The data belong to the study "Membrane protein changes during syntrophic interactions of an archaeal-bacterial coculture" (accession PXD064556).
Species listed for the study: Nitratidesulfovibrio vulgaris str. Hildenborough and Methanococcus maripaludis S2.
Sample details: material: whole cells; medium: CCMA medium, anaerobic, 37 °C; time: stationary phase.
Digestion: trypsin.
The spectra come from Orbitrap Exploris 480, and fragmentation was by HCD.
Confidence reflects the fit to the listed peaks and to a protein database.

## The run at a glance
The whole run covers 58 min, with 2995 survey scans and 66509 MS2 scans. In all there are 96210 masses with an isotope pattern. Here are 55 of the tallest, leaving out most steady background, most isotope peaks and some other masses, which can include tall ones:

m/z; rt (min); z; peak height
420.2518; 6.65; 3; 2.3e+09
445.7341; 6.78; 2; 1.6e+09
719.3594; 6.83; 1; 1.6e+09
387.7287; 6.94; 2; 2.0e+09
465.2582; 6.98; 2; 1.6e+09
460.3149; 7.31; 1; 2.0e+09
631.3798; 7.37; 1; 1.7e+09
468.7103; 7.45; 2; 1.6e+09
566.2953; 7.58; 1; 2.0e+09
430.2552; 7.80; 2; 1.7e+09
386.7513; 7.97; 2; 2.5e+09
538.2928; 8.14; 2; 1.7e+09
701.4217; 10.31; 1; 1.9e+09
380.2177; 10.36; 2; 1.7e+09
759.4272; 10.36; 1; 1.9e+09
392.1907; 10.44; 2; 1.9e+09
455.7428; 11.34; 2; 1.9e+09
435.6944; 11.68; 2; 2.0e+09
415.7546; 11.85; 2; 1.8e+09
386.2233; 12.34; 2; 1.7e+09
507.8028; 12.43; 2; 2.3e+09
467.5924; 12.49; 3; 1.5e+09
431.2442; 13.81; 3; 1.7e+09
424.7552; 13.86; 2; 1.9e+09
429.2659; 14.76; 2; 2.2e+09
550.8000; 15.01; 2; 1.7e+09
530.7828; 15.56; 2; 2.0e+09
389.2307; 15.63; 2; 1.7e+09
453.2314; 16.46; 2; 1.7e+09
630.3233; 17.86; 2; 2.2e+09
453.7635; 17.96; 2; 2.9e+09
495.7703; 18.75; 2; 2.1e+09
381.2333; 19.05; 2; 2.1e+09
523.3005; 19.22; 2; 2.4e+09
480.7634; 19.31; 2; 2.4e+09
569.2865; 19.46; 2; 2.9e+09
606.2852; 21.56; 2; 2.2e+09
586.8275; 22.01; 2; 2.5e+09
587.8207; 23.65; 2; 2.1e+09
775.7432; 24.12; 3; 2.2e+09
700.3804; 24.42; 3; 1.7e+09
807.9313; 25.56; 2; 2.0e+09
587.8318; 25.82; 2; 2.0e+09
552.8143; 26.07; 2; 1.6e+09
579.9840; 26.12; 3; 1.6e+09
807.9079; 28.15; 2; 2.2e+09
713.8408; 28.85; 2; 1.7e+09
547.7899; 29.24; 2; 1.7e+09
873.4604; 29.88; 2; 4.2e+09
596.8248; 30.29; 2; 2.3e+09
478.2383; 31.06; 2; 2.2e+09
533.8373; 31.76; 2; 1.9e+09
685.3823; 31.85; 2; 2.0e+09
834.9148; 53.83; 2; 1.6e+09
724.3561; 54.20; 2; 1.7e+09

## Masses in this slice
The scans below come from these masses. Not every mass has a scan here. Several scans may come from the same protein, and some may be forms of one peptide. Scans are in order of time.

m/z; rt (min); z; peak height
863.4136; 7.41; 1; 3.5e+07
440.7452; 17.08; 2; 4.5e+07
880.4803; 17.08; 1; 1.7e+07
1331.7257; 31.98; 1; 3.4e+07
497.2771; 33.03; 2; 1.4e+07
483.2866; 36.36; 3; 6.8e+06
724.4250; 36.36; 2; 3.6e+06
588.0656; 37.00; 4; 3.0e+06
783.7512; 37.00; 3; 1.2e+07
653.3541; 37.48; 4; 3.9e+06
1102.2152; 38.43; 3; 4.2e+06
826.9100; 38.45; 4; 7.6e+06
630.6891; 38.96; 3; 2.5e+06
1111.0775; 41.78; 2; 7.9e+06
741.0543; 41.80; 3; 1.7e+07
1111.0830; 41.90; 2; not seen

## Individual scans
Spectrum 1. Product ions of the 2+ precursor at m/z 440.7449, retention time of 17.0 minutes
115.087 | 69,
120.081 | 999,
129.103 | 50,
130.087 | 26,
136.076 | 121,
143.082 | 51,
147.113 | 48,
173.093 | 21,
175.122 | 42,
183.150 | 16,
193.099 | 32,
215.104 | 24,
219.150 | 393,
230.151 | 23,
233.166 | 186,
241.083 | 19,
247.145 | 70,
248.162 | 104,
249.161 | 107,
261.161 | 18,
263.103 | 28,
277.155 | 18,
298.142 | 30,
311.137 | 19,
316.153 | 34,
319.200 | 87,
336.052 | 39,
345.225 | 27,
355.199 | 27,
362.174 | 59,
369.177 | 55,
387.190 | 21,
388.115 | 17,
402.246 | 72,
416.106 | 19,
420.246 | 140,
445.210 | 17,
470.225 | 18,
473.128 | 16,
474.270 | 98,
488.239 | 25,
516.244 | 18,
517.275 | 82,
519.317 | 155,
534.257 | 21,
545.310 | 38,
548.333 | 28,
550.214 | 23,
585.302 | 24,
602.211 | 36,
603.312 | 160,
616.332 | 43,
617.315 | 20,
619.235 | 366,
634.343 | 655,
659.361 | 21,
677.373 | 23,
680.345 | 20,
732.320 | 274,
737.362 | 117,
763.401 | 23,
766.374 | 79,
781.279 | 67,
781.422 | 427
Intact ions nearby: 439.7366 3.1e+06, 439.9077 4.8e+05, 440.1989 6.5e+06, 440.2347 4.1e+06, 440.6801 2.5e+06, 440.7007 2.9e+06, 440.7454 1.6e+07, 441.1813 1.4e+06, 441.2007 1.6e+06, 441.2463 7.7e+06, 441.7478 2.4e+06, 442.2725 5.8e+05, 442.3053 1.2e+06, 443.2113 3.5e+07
What each peak is: 147.113 = y1, 248.162 = y2, 319.200 = y3, 420.246 = y4, 519.317 = y5, 634.343 = y6, 781.422 = y7, 247.145 = b2, 362.174 = b3, 129.103 = y1-H2O, 130.087 = y1-NH3, 230.151 = y2-H2O, 616.332 = y6-H2O, 617.315 = y6-NH3, 763.401 = y7-H2O, 219.150 = a2, 173.093 = int. TA, 215.104 = int. DV, 263.103 = int. FD, 298.142 = int. DVT-H2O, 316.153 = int. DVT, 387.190 = int. DVTA, 120.081 = immonium F
Best hit: VFDVTATK (high, 99%)

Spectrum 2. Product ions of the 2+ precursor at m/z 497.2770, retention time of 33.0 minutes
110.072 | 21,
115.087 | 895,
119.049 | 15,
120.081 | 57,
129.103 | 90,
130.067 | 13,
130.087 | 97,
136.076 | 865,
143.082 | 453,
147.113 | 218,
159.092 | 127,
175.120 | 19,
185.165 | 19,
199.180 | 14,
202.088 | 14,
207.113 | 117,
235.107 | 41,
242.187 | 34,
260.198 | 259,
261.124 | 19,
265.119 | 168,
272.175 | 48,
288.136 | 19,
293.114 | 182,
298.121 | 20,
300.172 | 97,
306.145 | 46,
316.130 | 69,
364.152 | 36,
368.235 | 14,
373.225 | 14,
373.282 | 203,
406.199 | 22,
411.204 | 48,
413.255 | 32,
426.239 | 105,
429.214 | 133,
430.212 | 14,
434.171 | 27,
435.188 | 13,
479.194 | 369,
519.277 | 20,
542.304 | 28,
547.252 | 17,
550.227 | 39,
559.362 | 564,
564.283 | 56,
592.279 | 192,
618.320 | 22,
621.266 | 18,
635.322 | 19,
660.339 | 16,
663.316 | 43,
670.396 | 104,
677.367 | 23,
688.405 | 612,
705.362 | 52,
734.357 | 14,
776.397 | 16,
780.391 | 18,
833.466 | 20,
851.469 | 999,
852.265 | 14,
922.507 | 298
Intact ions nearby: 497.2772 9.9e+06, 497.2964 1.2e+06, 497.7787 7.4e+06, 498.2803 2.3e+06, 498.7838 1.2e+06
What each peak is: 147.113 = y1, 260.198 = y2, 373.282 = y3, 559.362 = y4, 688.405 = y5, 851.469 = y6, 426.239 = y6 2+, 922.507 = y7, 143.082 = b2, 306.145 = b3, 435.188 = b4, 621.266 = b5, 734.357 = b6, 129.103 = y1-H2O, 130.087 = y1-NH3, 242.187 = y2-H2O, 670.396 = y5-H2O, 833.466 = y6-H2O, 288.136 = b3-H2O, 115.087 = a2, 207.113 = int. AY-CO, 235.107 = int. AY, 265.119 = int. YE-CO, 272.175 = int. WL-CO, 293.114 = int. YE, 298.121 = int. EW-H2O, 300.172 = int. WL, 316.130 = int. EW, 364.152 = int. AYE, 411.204 = int. EWL-H2O, 413.255 = int. WLL, 429.214 = int. EWL, 479.194 = int. YEW, 550.227 = int. AYEW, 592.279 = int. YEWL, 136.076 = immonium Y, 159.092 = immonium W
Best hit: AAYEWLLK (high, 99%)

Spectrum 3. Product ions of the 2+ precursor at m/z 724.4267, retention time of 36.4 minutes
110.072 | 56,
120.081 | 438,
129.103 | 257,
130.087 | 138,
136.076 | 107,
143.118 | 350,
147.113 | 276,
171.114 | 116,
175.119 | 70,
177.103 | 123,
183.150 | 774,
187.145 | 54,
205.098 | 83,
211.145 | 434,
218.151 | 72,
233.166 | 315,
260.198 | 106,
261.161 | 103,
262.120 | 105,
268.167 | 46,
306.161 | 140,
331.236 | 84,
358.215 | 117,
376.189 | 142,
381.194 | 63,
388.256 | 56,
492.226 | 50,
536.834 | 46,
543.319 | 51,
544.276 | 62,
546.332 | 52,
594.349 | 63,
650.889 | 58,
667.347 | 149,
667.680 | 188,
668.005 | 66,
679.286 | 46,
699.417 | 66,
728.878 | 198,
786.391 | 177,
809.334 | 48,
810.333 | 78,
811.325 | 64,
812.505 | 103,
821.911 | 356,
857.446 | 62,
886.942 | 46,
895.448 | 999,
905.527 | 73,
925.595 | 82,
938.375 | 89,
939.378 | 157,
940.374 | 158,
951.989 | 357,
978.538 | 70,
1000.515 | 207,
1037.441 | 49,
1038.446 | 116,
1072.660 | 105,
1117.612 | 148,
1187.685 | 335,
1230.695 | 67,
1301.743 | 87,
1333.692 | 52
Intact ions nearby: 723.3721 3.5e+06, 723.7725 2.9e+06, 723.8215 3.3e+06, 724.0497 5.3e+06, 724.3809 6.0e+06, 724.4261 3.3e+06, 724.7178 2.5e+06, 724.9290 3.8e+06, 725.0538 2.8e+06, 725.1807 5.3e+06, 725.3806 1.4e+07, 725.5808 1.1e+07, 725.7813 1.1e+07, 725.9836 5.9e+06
What each peak is: 147.113 = y1, 218.151 = y2, 331.236 = y3, 543.319 = y5, 699.417 = y6, 812.505 = y7, 925.595 = y8, 1072.660 = y9, 536.834 = y9 2+, 1187.685 = y10, 594.349 = y10 2+, 650.889 = y11 2+, 261.161 = b2, 376.189 = b3, 905.527 = b7, 1117.612 = b9, 1230.695 = b10, 1301.743 = b11, 129.103 = y1-H2O, 130.087 = y1-NH3, 233.166 = a2, 120.081 = immonium F
Best hit: FIDFLLRPDIAK (high, 99%)
Probably mixed in: GFGFVEMADADMR, 2+, precursor 723.32. Ions: 175.119 = y1, 205.098 = b2, 262.120 = b3, 306.161 = y2, 492.226 = y4, 809.334 = y7, 938.375 = y8, 1037.441 = y9

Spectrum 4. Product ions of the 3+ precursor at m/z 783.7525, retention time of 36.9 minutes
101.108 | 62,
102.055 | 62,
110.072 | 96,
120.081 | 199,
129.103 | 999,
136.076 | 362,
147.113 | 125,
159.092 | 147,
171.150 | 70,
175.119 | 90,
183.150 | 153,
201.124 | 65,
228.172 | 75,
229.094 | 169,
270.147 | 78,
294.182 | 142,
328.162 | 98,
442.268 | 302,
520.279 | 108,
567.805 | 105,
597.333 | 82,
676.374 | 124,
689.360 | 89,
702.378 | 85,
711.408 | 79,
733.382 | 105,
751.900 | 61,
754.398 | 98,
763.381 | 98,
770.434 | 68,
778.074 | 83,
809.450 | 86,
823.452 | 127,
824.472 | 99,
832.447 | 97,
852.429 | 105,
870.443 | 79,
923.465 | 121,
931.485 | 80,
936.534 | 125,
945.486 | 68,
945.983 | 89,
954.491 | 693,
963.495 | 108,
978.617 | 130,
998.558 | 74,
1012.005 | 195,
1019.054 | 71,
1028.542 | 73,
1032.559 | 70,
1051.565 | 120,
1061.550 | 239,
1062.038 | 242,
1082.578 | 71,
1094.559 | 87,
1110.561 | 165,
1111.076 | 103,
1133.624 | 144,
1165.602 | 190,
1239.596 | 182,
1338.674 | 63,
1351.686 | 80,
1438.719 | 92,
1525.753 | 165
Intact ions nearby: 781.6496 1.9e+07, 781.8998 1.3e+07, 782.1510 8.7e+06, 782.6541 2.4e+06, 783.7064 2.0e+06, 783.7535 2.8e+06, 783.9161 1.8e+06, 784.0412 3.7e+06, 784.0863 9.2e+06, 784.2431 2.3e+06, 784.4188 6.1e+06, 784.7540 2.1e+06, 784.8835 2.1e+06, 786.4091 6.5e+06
What each peak is: 147.113 = y1, 294.182 = y2, 520.279 = y4, 676.374 = y5, 823.452 = y6, 936.534 = y7, 1051.565 = y8, 1165.602 = y9, 1351.686 = y10, 1438.719 = y11, 1525.753 = y12, 763.381 = y12 2+, 870.443 = y14 2+, 954.491 = y16 2+, 1012.005 = y17 2+, 1061.550 = y18 2+, 1111.076 = y19 2+, 228.172 = b2, 442.268 = b4, 711.408 = b7, 998.558 = b10, 1028.542 = b18 2+, 129.103 = y1-H2O, 945.486 = y16-H2O 2+, 945.983 = y16-NH3 2+, 101.108 = a1, 778.074 = prec-NH3 3+, 201.124 = int. IS, 270.147 = int. PAT, 102.055 = immonium E, 120.081 = immonium F, 159.092 = immonium W
Best hit: KVVDPATISSWNDLFRPEFK (high, 99%)

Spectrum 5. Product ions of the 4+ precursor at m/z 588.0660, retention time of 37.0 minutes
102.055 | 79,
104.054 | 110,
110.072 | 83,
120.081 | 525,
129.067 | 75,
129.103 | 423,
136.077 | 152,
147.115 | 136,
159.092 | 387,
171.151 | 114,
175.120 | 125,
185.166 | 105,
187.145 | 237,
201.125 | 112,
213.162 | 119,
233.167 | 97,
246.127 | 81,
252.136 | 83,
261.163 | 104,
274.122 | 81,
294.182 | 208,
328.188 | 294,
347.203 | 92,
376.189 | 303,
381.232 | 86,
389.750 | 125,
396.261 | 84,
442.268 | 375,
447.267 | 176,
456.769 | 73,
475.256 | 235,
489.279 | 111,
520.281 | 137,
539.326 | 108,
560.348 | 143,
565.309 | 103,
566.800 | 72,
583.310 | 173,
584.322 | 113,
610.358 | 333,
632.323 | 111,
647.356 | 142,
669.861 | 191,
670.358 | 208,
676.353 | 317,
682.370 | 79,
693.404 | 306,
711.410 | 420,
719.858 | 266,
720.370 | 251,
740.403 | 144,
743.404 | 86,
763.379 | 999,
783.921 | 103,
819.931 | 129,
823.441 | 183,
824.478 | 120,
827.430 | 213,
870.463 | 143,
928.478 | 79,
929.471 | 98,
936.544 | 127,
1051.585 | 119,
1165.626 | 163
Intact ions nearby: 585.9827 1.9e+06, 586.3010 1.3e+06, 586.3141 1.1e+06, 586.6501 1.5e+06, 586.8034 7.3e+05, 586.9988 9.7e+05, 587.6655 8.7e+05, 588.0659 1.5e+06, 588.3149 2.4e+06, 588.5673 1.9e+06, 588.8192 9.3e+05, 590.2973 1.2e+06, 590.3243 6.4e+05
The same neutral mass as scan 4, in a different charge state and at about the same time. The peaks in common include scan 4's y2, y4, y6, y7, y8, y9, y12 2+ and y14 2+.
What each peak is: 147.115 = y1, 294.182 = y2, 520.281 = y4, 823.441 = y6, 936.544 = y7, 1051.585 = y8, 1165.626 = y9, 583.310 = y9 2+, 676.353 = y10 2+, 719.858 = y11 2+, 763.379 = y12 2+, 819.931 = y13 2+, 870.463 = y14 2+, 442.268 = b4, 539.326 = b5, 610.358 = b6, 711.410 = b7, 824.478 = b8, 129.103 = y1-H2O, 261.163 = b5-H2O 2+, 693.404 = b7-H2O, 347.203 = b7-H2O 2+, 447.267 = b9-H2O 2+, 584.322 = b11-NH3 2+, 201.125 = int. IS, 246.127 = int. SW-CO, 274.122 = int. SW, 376.189 = int. DLF, 102.055 = immonium E, 120.081 = immonium F, 159.092 = immonium W
Best hit: KVVDPATISSWNDLFRPEFK (high, 99%)

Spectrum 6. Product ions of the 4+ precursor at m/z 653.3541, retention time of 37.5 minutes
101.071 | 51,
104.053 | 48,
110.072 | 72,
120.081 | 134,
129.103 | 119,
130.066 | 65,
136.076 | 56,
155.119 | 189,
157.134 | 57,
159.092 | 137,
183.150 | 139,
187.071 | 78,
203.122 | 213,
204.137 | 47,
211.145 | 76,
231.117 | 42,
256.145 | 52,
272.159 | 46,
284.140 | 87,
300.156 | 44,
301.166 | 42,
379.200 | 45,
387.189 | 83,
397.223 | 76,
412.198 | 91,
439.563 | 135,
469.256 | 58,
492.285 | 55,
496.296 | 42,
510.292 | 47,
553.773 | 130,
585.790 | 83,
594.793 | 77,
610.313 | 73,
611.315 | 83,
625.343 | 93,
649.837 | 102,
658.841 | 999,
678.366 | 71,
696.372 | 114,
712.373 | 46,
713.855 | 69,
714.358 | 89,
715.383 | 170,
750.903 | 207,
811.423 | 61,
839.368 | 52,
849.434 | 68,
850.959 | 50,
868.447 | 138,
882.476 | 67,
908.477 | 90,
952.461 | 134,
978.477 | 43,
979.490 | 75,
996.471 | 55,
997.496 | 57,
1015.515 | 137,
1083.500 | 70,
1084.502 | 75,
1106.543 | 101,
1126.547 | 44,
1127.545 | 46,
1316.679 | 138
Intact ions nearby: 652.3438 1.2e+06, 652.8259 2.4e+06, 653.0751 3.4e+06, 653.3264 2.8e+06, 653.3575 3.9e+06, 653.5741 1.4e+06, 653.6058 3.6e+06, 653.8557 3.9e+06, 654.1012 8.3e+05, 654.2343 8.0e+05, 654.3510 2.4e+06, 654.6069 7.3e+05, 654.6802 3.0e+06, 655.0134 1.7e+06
What each peak is: 469.256 = y4, 712.373 = y6, 849.434 = y7, 978.477 = y8, 1106.543 = y10, 553.773 = y10 2+, 610.313 = y11 2+, 1316.679 = y12, 658.841 = y12 2+, 439.563 = y12 3+, 715.383 = y13 2+, 750.903 = y14 2+, 850.959 = y16 2+, 908.477 = y17 2+, 187.071 = b2, 300.156 = b3, 510.292 = b5, 696.372 = b6, 997.496 = b9, 129.103 = y1-H2O, 649.837 = y12-H2O 2+, 379.200 = b4-H2O, 492.285 = b5-H2O, 678.366 = b6-H2O, 979.490 = b9-H2O, 272.159 = a3, 183.150 = int. LP-CO, 211.145 = int. LP, 387.189 = int. DSLA, 397.223 = int. PLW, 496.296 = int. PLWV, 110.072 = immonium H, 159.092 = immonium W
Best hit: EGLPLWVDSLAIPIGAEHKDNAHK (high, 99%)

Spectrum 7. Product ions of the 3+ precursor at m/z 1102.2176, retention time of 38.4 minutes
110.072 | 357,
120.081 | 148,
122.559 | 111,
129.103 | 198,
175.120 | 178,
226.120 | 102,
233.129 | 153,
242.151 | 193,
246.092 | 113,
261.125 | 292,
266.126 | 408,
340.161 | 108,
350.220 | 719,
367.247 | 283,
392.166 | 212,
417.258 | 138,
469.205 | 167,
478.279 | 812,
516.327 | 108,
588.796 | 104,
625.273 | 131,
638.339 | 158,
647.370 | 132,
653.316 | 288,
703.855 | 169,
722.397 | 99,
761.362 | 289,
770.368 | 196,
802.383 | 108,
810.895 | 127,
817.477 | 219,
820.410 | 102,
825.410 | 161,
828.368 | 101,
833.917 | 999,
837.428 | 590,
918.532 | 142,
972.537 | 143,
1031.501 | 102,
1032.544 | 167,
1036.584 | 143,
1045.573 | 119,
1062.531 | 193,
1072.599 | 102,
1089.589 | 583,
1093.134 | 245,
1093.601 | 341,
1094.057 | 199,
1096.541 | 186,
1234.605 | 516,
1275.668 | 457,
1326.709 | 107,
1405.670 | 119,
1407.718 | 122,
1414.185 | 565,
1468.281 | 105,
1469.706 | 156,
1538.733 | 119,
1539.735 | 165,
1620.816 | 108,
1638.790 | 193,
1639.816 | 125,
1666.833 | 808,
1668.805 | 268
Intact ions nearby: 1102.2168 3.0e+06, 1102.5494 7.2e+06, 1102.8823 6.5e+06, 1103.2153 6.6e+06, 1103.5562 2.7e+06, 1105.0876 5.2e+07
What each peak is: 417.258 = y3, 516.327 = y4, 647.370 = y5, 817.477 = y7, 918.532 = y8, 1089.589 = y10, 1275.668 = y11, 638.339 = y11 2+, 703.855 = y12 2+, 1666.833 = y14, 833.917 = y14 2+, 1234.605 = y21 2+, 1414.185 = y24 2+, 350.220 = b3, 478.279 = b4, 722.397 = b6, 837.428 = b7, 1062.531 = b9, 588.796 = b10 2+, 653.316 = b11 2+, 1539.735 = b13, 770.368 = b13 2+, 1638.790 = b14, 129.103 = y1-H2O, 825.410 = y14-NH3 2+, 1405.670 = y24-NH3 2+, 1469.706 = y25-NH3 2+, 820.410 = b7-NH3, 761.362 = b13-H2O 2+, 810.895 = b14-H2O 2+, 1096.541 = prec-NH3 3+, 226.120 = int. QP, 233.129 = int. PY-CO, 261.125 = int. PY, 266.126 = int. HQ, 340.161 = int. PQN, 392.166 = int. PYM, 469.205 = int. PQNE, 110.072 = immonium H, 120.081 = immonium F
Best hit: VLHQPFDPQNEFSVPYMWGNTGLMVNRK (high, 99%)

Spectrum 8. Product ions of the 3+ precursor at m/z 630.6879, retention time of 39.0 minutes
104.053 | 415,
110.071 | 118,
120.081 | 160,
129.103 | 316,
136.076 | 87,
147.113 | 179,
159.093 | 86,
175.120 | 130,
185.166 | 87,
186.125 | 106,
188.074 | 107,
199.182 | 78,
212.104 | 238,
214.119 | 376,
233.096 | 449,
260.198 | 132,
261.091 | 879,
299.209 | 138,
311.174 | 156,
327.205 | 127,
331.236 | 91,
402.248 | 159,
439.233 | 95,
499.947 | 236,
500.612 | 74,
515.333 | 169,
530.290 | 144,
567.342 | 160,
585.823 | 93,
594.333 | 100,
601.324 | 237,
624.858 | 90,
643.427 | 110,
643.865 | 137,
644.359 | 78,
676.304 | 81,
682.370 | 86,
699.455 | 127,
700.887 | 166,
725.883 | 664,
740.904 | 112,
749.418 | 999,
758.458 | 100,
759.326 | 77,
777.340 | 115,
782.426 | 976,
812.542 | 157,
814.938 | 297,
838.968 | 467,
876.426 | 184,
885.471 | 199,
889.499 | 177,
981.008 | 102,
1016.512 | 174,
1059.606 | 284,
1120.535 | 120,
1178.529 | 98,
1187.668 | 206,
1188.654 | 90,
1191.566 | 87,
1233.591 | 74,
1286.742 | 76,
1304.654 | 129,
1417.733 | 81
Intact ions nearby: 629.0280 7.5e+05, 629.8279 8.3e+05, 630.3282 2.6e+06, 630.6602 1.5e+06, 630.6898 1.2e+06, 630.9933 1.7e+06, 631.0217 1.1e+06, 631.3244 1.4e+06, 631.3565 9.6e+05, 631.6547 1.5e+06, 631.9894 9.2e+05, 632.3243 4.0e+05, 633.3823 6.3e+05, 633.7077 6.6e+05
What each peak is: 147.113 = y1, 260.198 = y2, 331.236 = y3, 567.342 = y10 2+, 624.858 = y11 2+, 682.370 = y12 2+, 725.883 = y13 2+, 782.426 = y14 2+, 838.968 = y15 2+, 214.119 = b3, 327.205 = b4, 129.103 = y1-H2O, 186.125 = a3, 299.209 = a4, 120.081 = immonium F
Best hit: GGVILSDDLRDTFGIALK (high, 99%)
Probably mixed in: MEMPNVQGLMDKIGVAR, 3+, precursor 630.32. Ions: 175.120 = y1, 261.091 = b2, 402.248 = y4, 515.333 = y5, 643.427 = y6, 758.458 = y7, 889.499 = y8, 1059.606 = y10, 1187.668 = y11

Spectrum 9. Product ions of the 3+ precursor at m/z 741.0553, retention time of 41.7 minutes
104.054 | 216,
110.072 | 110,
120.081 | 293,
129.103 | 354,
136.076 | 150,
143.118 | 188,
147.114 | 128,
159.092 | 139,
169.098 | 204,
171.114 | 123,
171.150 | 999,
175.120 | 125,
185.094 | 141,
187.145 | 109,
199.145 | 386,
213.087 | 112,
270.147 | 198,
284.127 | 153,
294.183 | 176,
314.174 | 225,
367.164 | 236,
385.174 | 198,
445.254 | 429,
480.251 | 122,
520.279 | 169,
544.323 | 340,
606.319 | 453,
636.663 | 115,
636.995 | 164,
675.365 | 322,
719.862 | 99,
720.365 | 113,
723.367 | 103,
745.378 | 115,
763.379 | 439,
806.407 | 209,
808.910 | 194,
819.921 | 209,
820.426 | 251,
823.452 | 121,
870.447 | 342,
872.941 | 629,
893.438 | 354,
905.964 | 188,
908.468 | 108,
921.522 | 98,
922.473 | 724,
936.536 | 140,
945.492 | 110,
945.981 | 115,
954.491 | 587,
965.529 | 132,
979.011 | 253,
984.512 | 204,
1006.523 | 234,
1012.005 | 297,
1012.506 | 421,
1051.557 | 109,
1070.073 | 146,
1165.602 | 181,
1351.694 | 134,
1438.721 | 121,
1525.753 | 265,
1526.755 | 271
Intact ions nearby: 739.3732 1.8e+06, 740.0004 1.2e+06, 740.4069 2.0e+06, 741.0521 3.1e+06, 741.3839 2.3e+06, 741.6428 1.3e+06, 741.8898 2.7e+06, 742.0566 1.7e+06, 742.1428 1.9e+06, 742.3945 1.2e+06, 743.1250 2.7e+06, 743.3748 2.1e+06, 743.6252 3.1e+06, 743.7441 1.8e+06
Compared with scan 5, this peptide measures about 128.09 Da lighter. Shared peaks include that scan's y2, y4, y6, y7, y9, y11 2+, y12 2+ and y13 2+. Moved by the same mass: scan 5's b4 to 314.174 (b3 here).
What each peak is: 147.114 = y1, 294.183 = y2, 520.279 = y4, 823.452 = y6, 936.536 = y7, 1051.557 = y8, 1165.602 = y9, 1351.694 = y10, 1438.721 = y11, 719.862 = y11 2+, 1525.753 = y12, 763.379 = y12 2+, 819.921 = y13 2+, 905.964 = y15 2+, 954.491 = y16 2+, 636.663 = y16 3+, 1012.005 = y17 2+, 199.145 = b2, 314.174 = b3, 129.103 = y1-H2O, 945.492 = y16-H2O 2+, 945.981 = y16-NH3 2+, 171.150 = a2, 169.098 = int. PA, 185.094 = int. DP-CO, 213.087 = int. DP, 270.147 = int. PAT, 284.127 = int. DPA, 385.174 = int. DPAT, 120.081 = immonium F, 159.092 = immonium W, 636.995 = y16 3+ M+1, 720.365 = y11 2+ M+1, 820.426 = y13 2+ M+1, 1012.506 = y17 2+ M+1, 1526.755 = y12 M+1
Best hit: VVDPATISSWNDLFRPEFK (high, 99%)

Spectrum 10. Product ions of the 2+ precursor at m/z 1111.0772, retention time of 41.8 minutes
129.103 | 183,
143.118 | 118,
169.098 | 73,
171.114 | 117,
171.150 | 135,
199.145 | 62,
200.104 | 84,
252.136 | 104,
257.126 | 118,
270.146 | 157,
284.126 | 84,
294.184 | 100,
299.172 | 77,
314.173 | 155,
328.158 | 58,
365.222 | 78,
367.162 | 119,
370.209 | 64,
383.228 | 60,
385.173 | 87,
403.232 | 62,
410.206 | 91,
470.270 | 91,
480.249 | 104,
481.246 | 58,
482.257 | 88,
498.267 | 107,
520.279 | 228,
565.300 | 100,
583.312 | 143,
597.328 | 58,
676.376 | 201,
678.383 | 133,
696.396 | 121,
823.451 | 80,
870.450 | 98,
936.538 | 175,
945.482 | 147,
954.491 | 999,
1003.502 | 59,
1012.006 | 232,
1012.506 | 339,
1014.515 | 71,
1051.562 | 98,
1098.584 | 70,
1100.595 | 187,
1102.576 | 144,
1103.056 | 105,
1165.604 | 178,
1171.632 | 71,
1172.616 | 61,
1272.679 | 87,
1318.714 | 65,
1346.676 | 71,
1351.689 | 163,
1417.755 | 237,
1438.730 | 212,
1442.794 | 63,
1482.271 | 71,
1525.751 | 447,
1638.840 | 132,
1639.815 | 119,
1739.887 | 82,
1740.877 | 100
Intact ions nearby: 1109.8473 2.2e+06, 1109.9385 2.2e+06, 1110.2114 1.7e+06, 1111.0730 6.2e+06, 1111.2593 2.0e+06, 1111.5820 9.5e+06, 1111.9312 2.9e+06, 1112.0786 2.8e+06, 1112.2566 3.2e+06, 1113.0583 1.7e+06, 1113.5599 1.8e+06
Same neutral mass as scan 9, in a different charge state and at about the same time. Shared peaks include that scan's y7, y8, y9, y10, y11, y12, y16 2+ and y17 2+.
What each peak is: 294.184 = y2, 520.279 = y4, 676.376 = y5, 823.451 = y6, 936.538 = y7, 1051.562 = y8, 1165.604 = y9, 1351.689 = y10, 1438.730 = y11, 1525.751 = y12, 1638.840 = y13, 1739.887 = y14, 954.491 = y16 2+, 1012.006 = y17 2+, 199.145 = b2, 314.173 = b3, 583.312 = b6, 696.396 = b7, 129.103 = y1-H2O, 945.482 = y16-H2O 2+, 565.300 = b6-H2O, 678.383 = b7-H2O, 171.150 = a2, 169.098 = int. PA, 252.136 = int. PAT-H2O, 270.146 = int. PAT, 284.126 = int. DPA, 383.228 = int. PATI, 385.173 = int. DPAT, 1012.506 = y17 2+ M+1, 1740.877 = y14 M+1
Best hit: VVDPATISSWNDLFRPEFK (high, 99%)

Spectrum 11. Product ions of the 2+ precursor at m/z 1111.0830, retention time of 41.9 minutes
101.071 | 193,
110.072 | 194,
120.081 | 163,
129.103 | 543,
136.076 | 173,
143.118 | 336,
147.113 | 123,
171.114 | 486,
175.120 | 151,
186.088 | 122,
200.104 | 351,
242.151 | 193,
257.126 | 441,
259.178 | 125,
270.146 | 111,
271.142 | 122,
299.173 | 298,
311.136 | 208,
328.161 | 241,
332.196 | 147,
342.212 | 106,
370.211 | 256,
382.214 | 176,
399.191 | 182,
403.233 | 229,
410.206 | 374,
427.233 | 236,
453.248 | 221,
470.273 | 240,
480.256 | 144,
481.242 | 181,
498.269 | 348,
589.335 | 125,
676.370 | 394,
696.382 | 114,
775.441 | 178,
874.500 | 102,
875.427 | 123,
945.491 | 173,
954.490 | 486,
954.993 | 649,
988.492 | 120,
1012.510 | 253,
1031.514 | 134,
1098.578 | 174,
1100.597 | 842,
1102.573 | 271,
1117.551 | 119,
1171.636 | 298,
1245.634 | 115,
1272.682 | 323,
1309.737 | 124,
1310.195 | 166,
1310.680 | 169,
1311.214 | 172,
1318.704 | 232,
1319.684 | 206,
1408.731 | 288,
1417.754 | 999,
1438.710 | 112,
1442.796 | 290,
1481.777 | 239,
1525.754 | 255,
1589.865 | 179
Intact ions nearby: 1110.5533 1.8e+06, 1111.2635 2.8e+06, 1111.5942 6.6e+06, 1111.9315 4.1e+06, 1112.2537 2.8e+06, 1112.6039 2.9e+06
The same neutral mass as scan 9, at another charge and at about the same time. Shared peaks include scan 9's y1, y11, y12 and y16 2+.
What each peak is: 147.113 = y1, 676.370 = y5, 1438.710 = y11, 1525.754 = y12, 954.490 = y16 2+, 696.382 = b7, 129.103 = y1-H2O, 945.491 = y16-H2O 2+, 1102.573 = prec-NH3 2+, 120.081 = immonium F, 954.993 = y16 2+ M+1
Best hit: VVDPATISSWNDLFRPEFK (fairly high, 90%)

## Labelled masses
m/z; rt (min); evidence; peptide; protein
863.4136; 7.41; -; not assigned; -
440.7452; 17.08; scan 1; VFDVTATK; Polyamine ABC transporter, periplasmic polyamine-binding protein (Q72FW8)
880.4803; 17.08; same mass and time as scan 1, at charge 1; VFDVTATK; Polyamine ABC transporter, periplasmic polyamine-binding protein (Q72FW8)
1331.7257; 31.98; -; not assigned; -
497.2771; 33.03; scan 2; AAYEWLLK; Polyamine ABC transporter, periplasmic polyamine-binding protein (Q72FW8)
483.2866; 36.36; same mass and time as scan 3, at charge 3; FIDFLLRPDIAK; Polyamine ABC transporter, periplasmic polyamine-binding protein (Q72FW8)
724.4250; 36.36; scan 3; FIDFLLRPDIAK; Polyamine ABC transporter, periplasmic polyamine-binding protein (Q72FW8)
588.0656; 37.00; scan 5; KVVDPATISSWNDLFRPEFK; Polyamine ABC transporter, periplasmic polyamine-binding protein (Q72FW8)
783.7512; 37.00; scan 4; KVVDPATISSWNDLFRPEFK; Polyamine ABC transporter, periplasmic polyamine-binding protein (Q72FW8)
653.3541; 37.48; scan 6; EGLPLWVDSLAIPIGAEHKDNAHK; Polyamine ABC transporter, periplasmic polyamine-binding protein (Q72FW8)
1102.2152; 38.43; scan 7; VLHQPFDPQNEFSVPYMWGNTGLMVNRK; Polyamine ABC transporter, periplasmic polyamine-binding protein (Q72FW8)
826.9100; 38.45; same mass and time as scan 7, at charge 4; VLHQPFDPQNEFSVPYMWGNTGLMVNRK; Polyamine ABC transporter, periplasmic polyamine-binding protein (Q72FW8)
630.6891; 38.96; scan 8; GGVILSDDLRDTFGIALK; Polyamine ABC transporter, periplasmic polyamine-binding protein (Q72FW8)
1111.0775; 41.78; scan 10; VVDPATISSWNDLFRPEFK; Polyamine ABC transporter, periplasmic polyamine-binding protein (Q72FW8)
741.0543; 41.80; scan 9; VVDPATISSWNDLFRPEFK; Polyamine ABC transporter, periplasmic polyamine-binding protein (Q72FW8)
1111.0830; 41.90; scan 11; VVDPATISSWNDLFRPEFK; Polyamine ABC transporter, periplasmic polyamine-binding protein (Q72FW8)

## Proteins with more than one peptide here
- Scans 1, 2, 3, 4, 5, 6, 7, 8, 9, 10 and 11: 8 peptides of Polyamine ABC transporter, periplasmic polyamine-binding protein (DVU_0095, Q72FW8, Nitratidesulfovibrio vulgaris). These scans cover residues 111-175, 191-198, 205-212 and 247-282 of its 345 residues.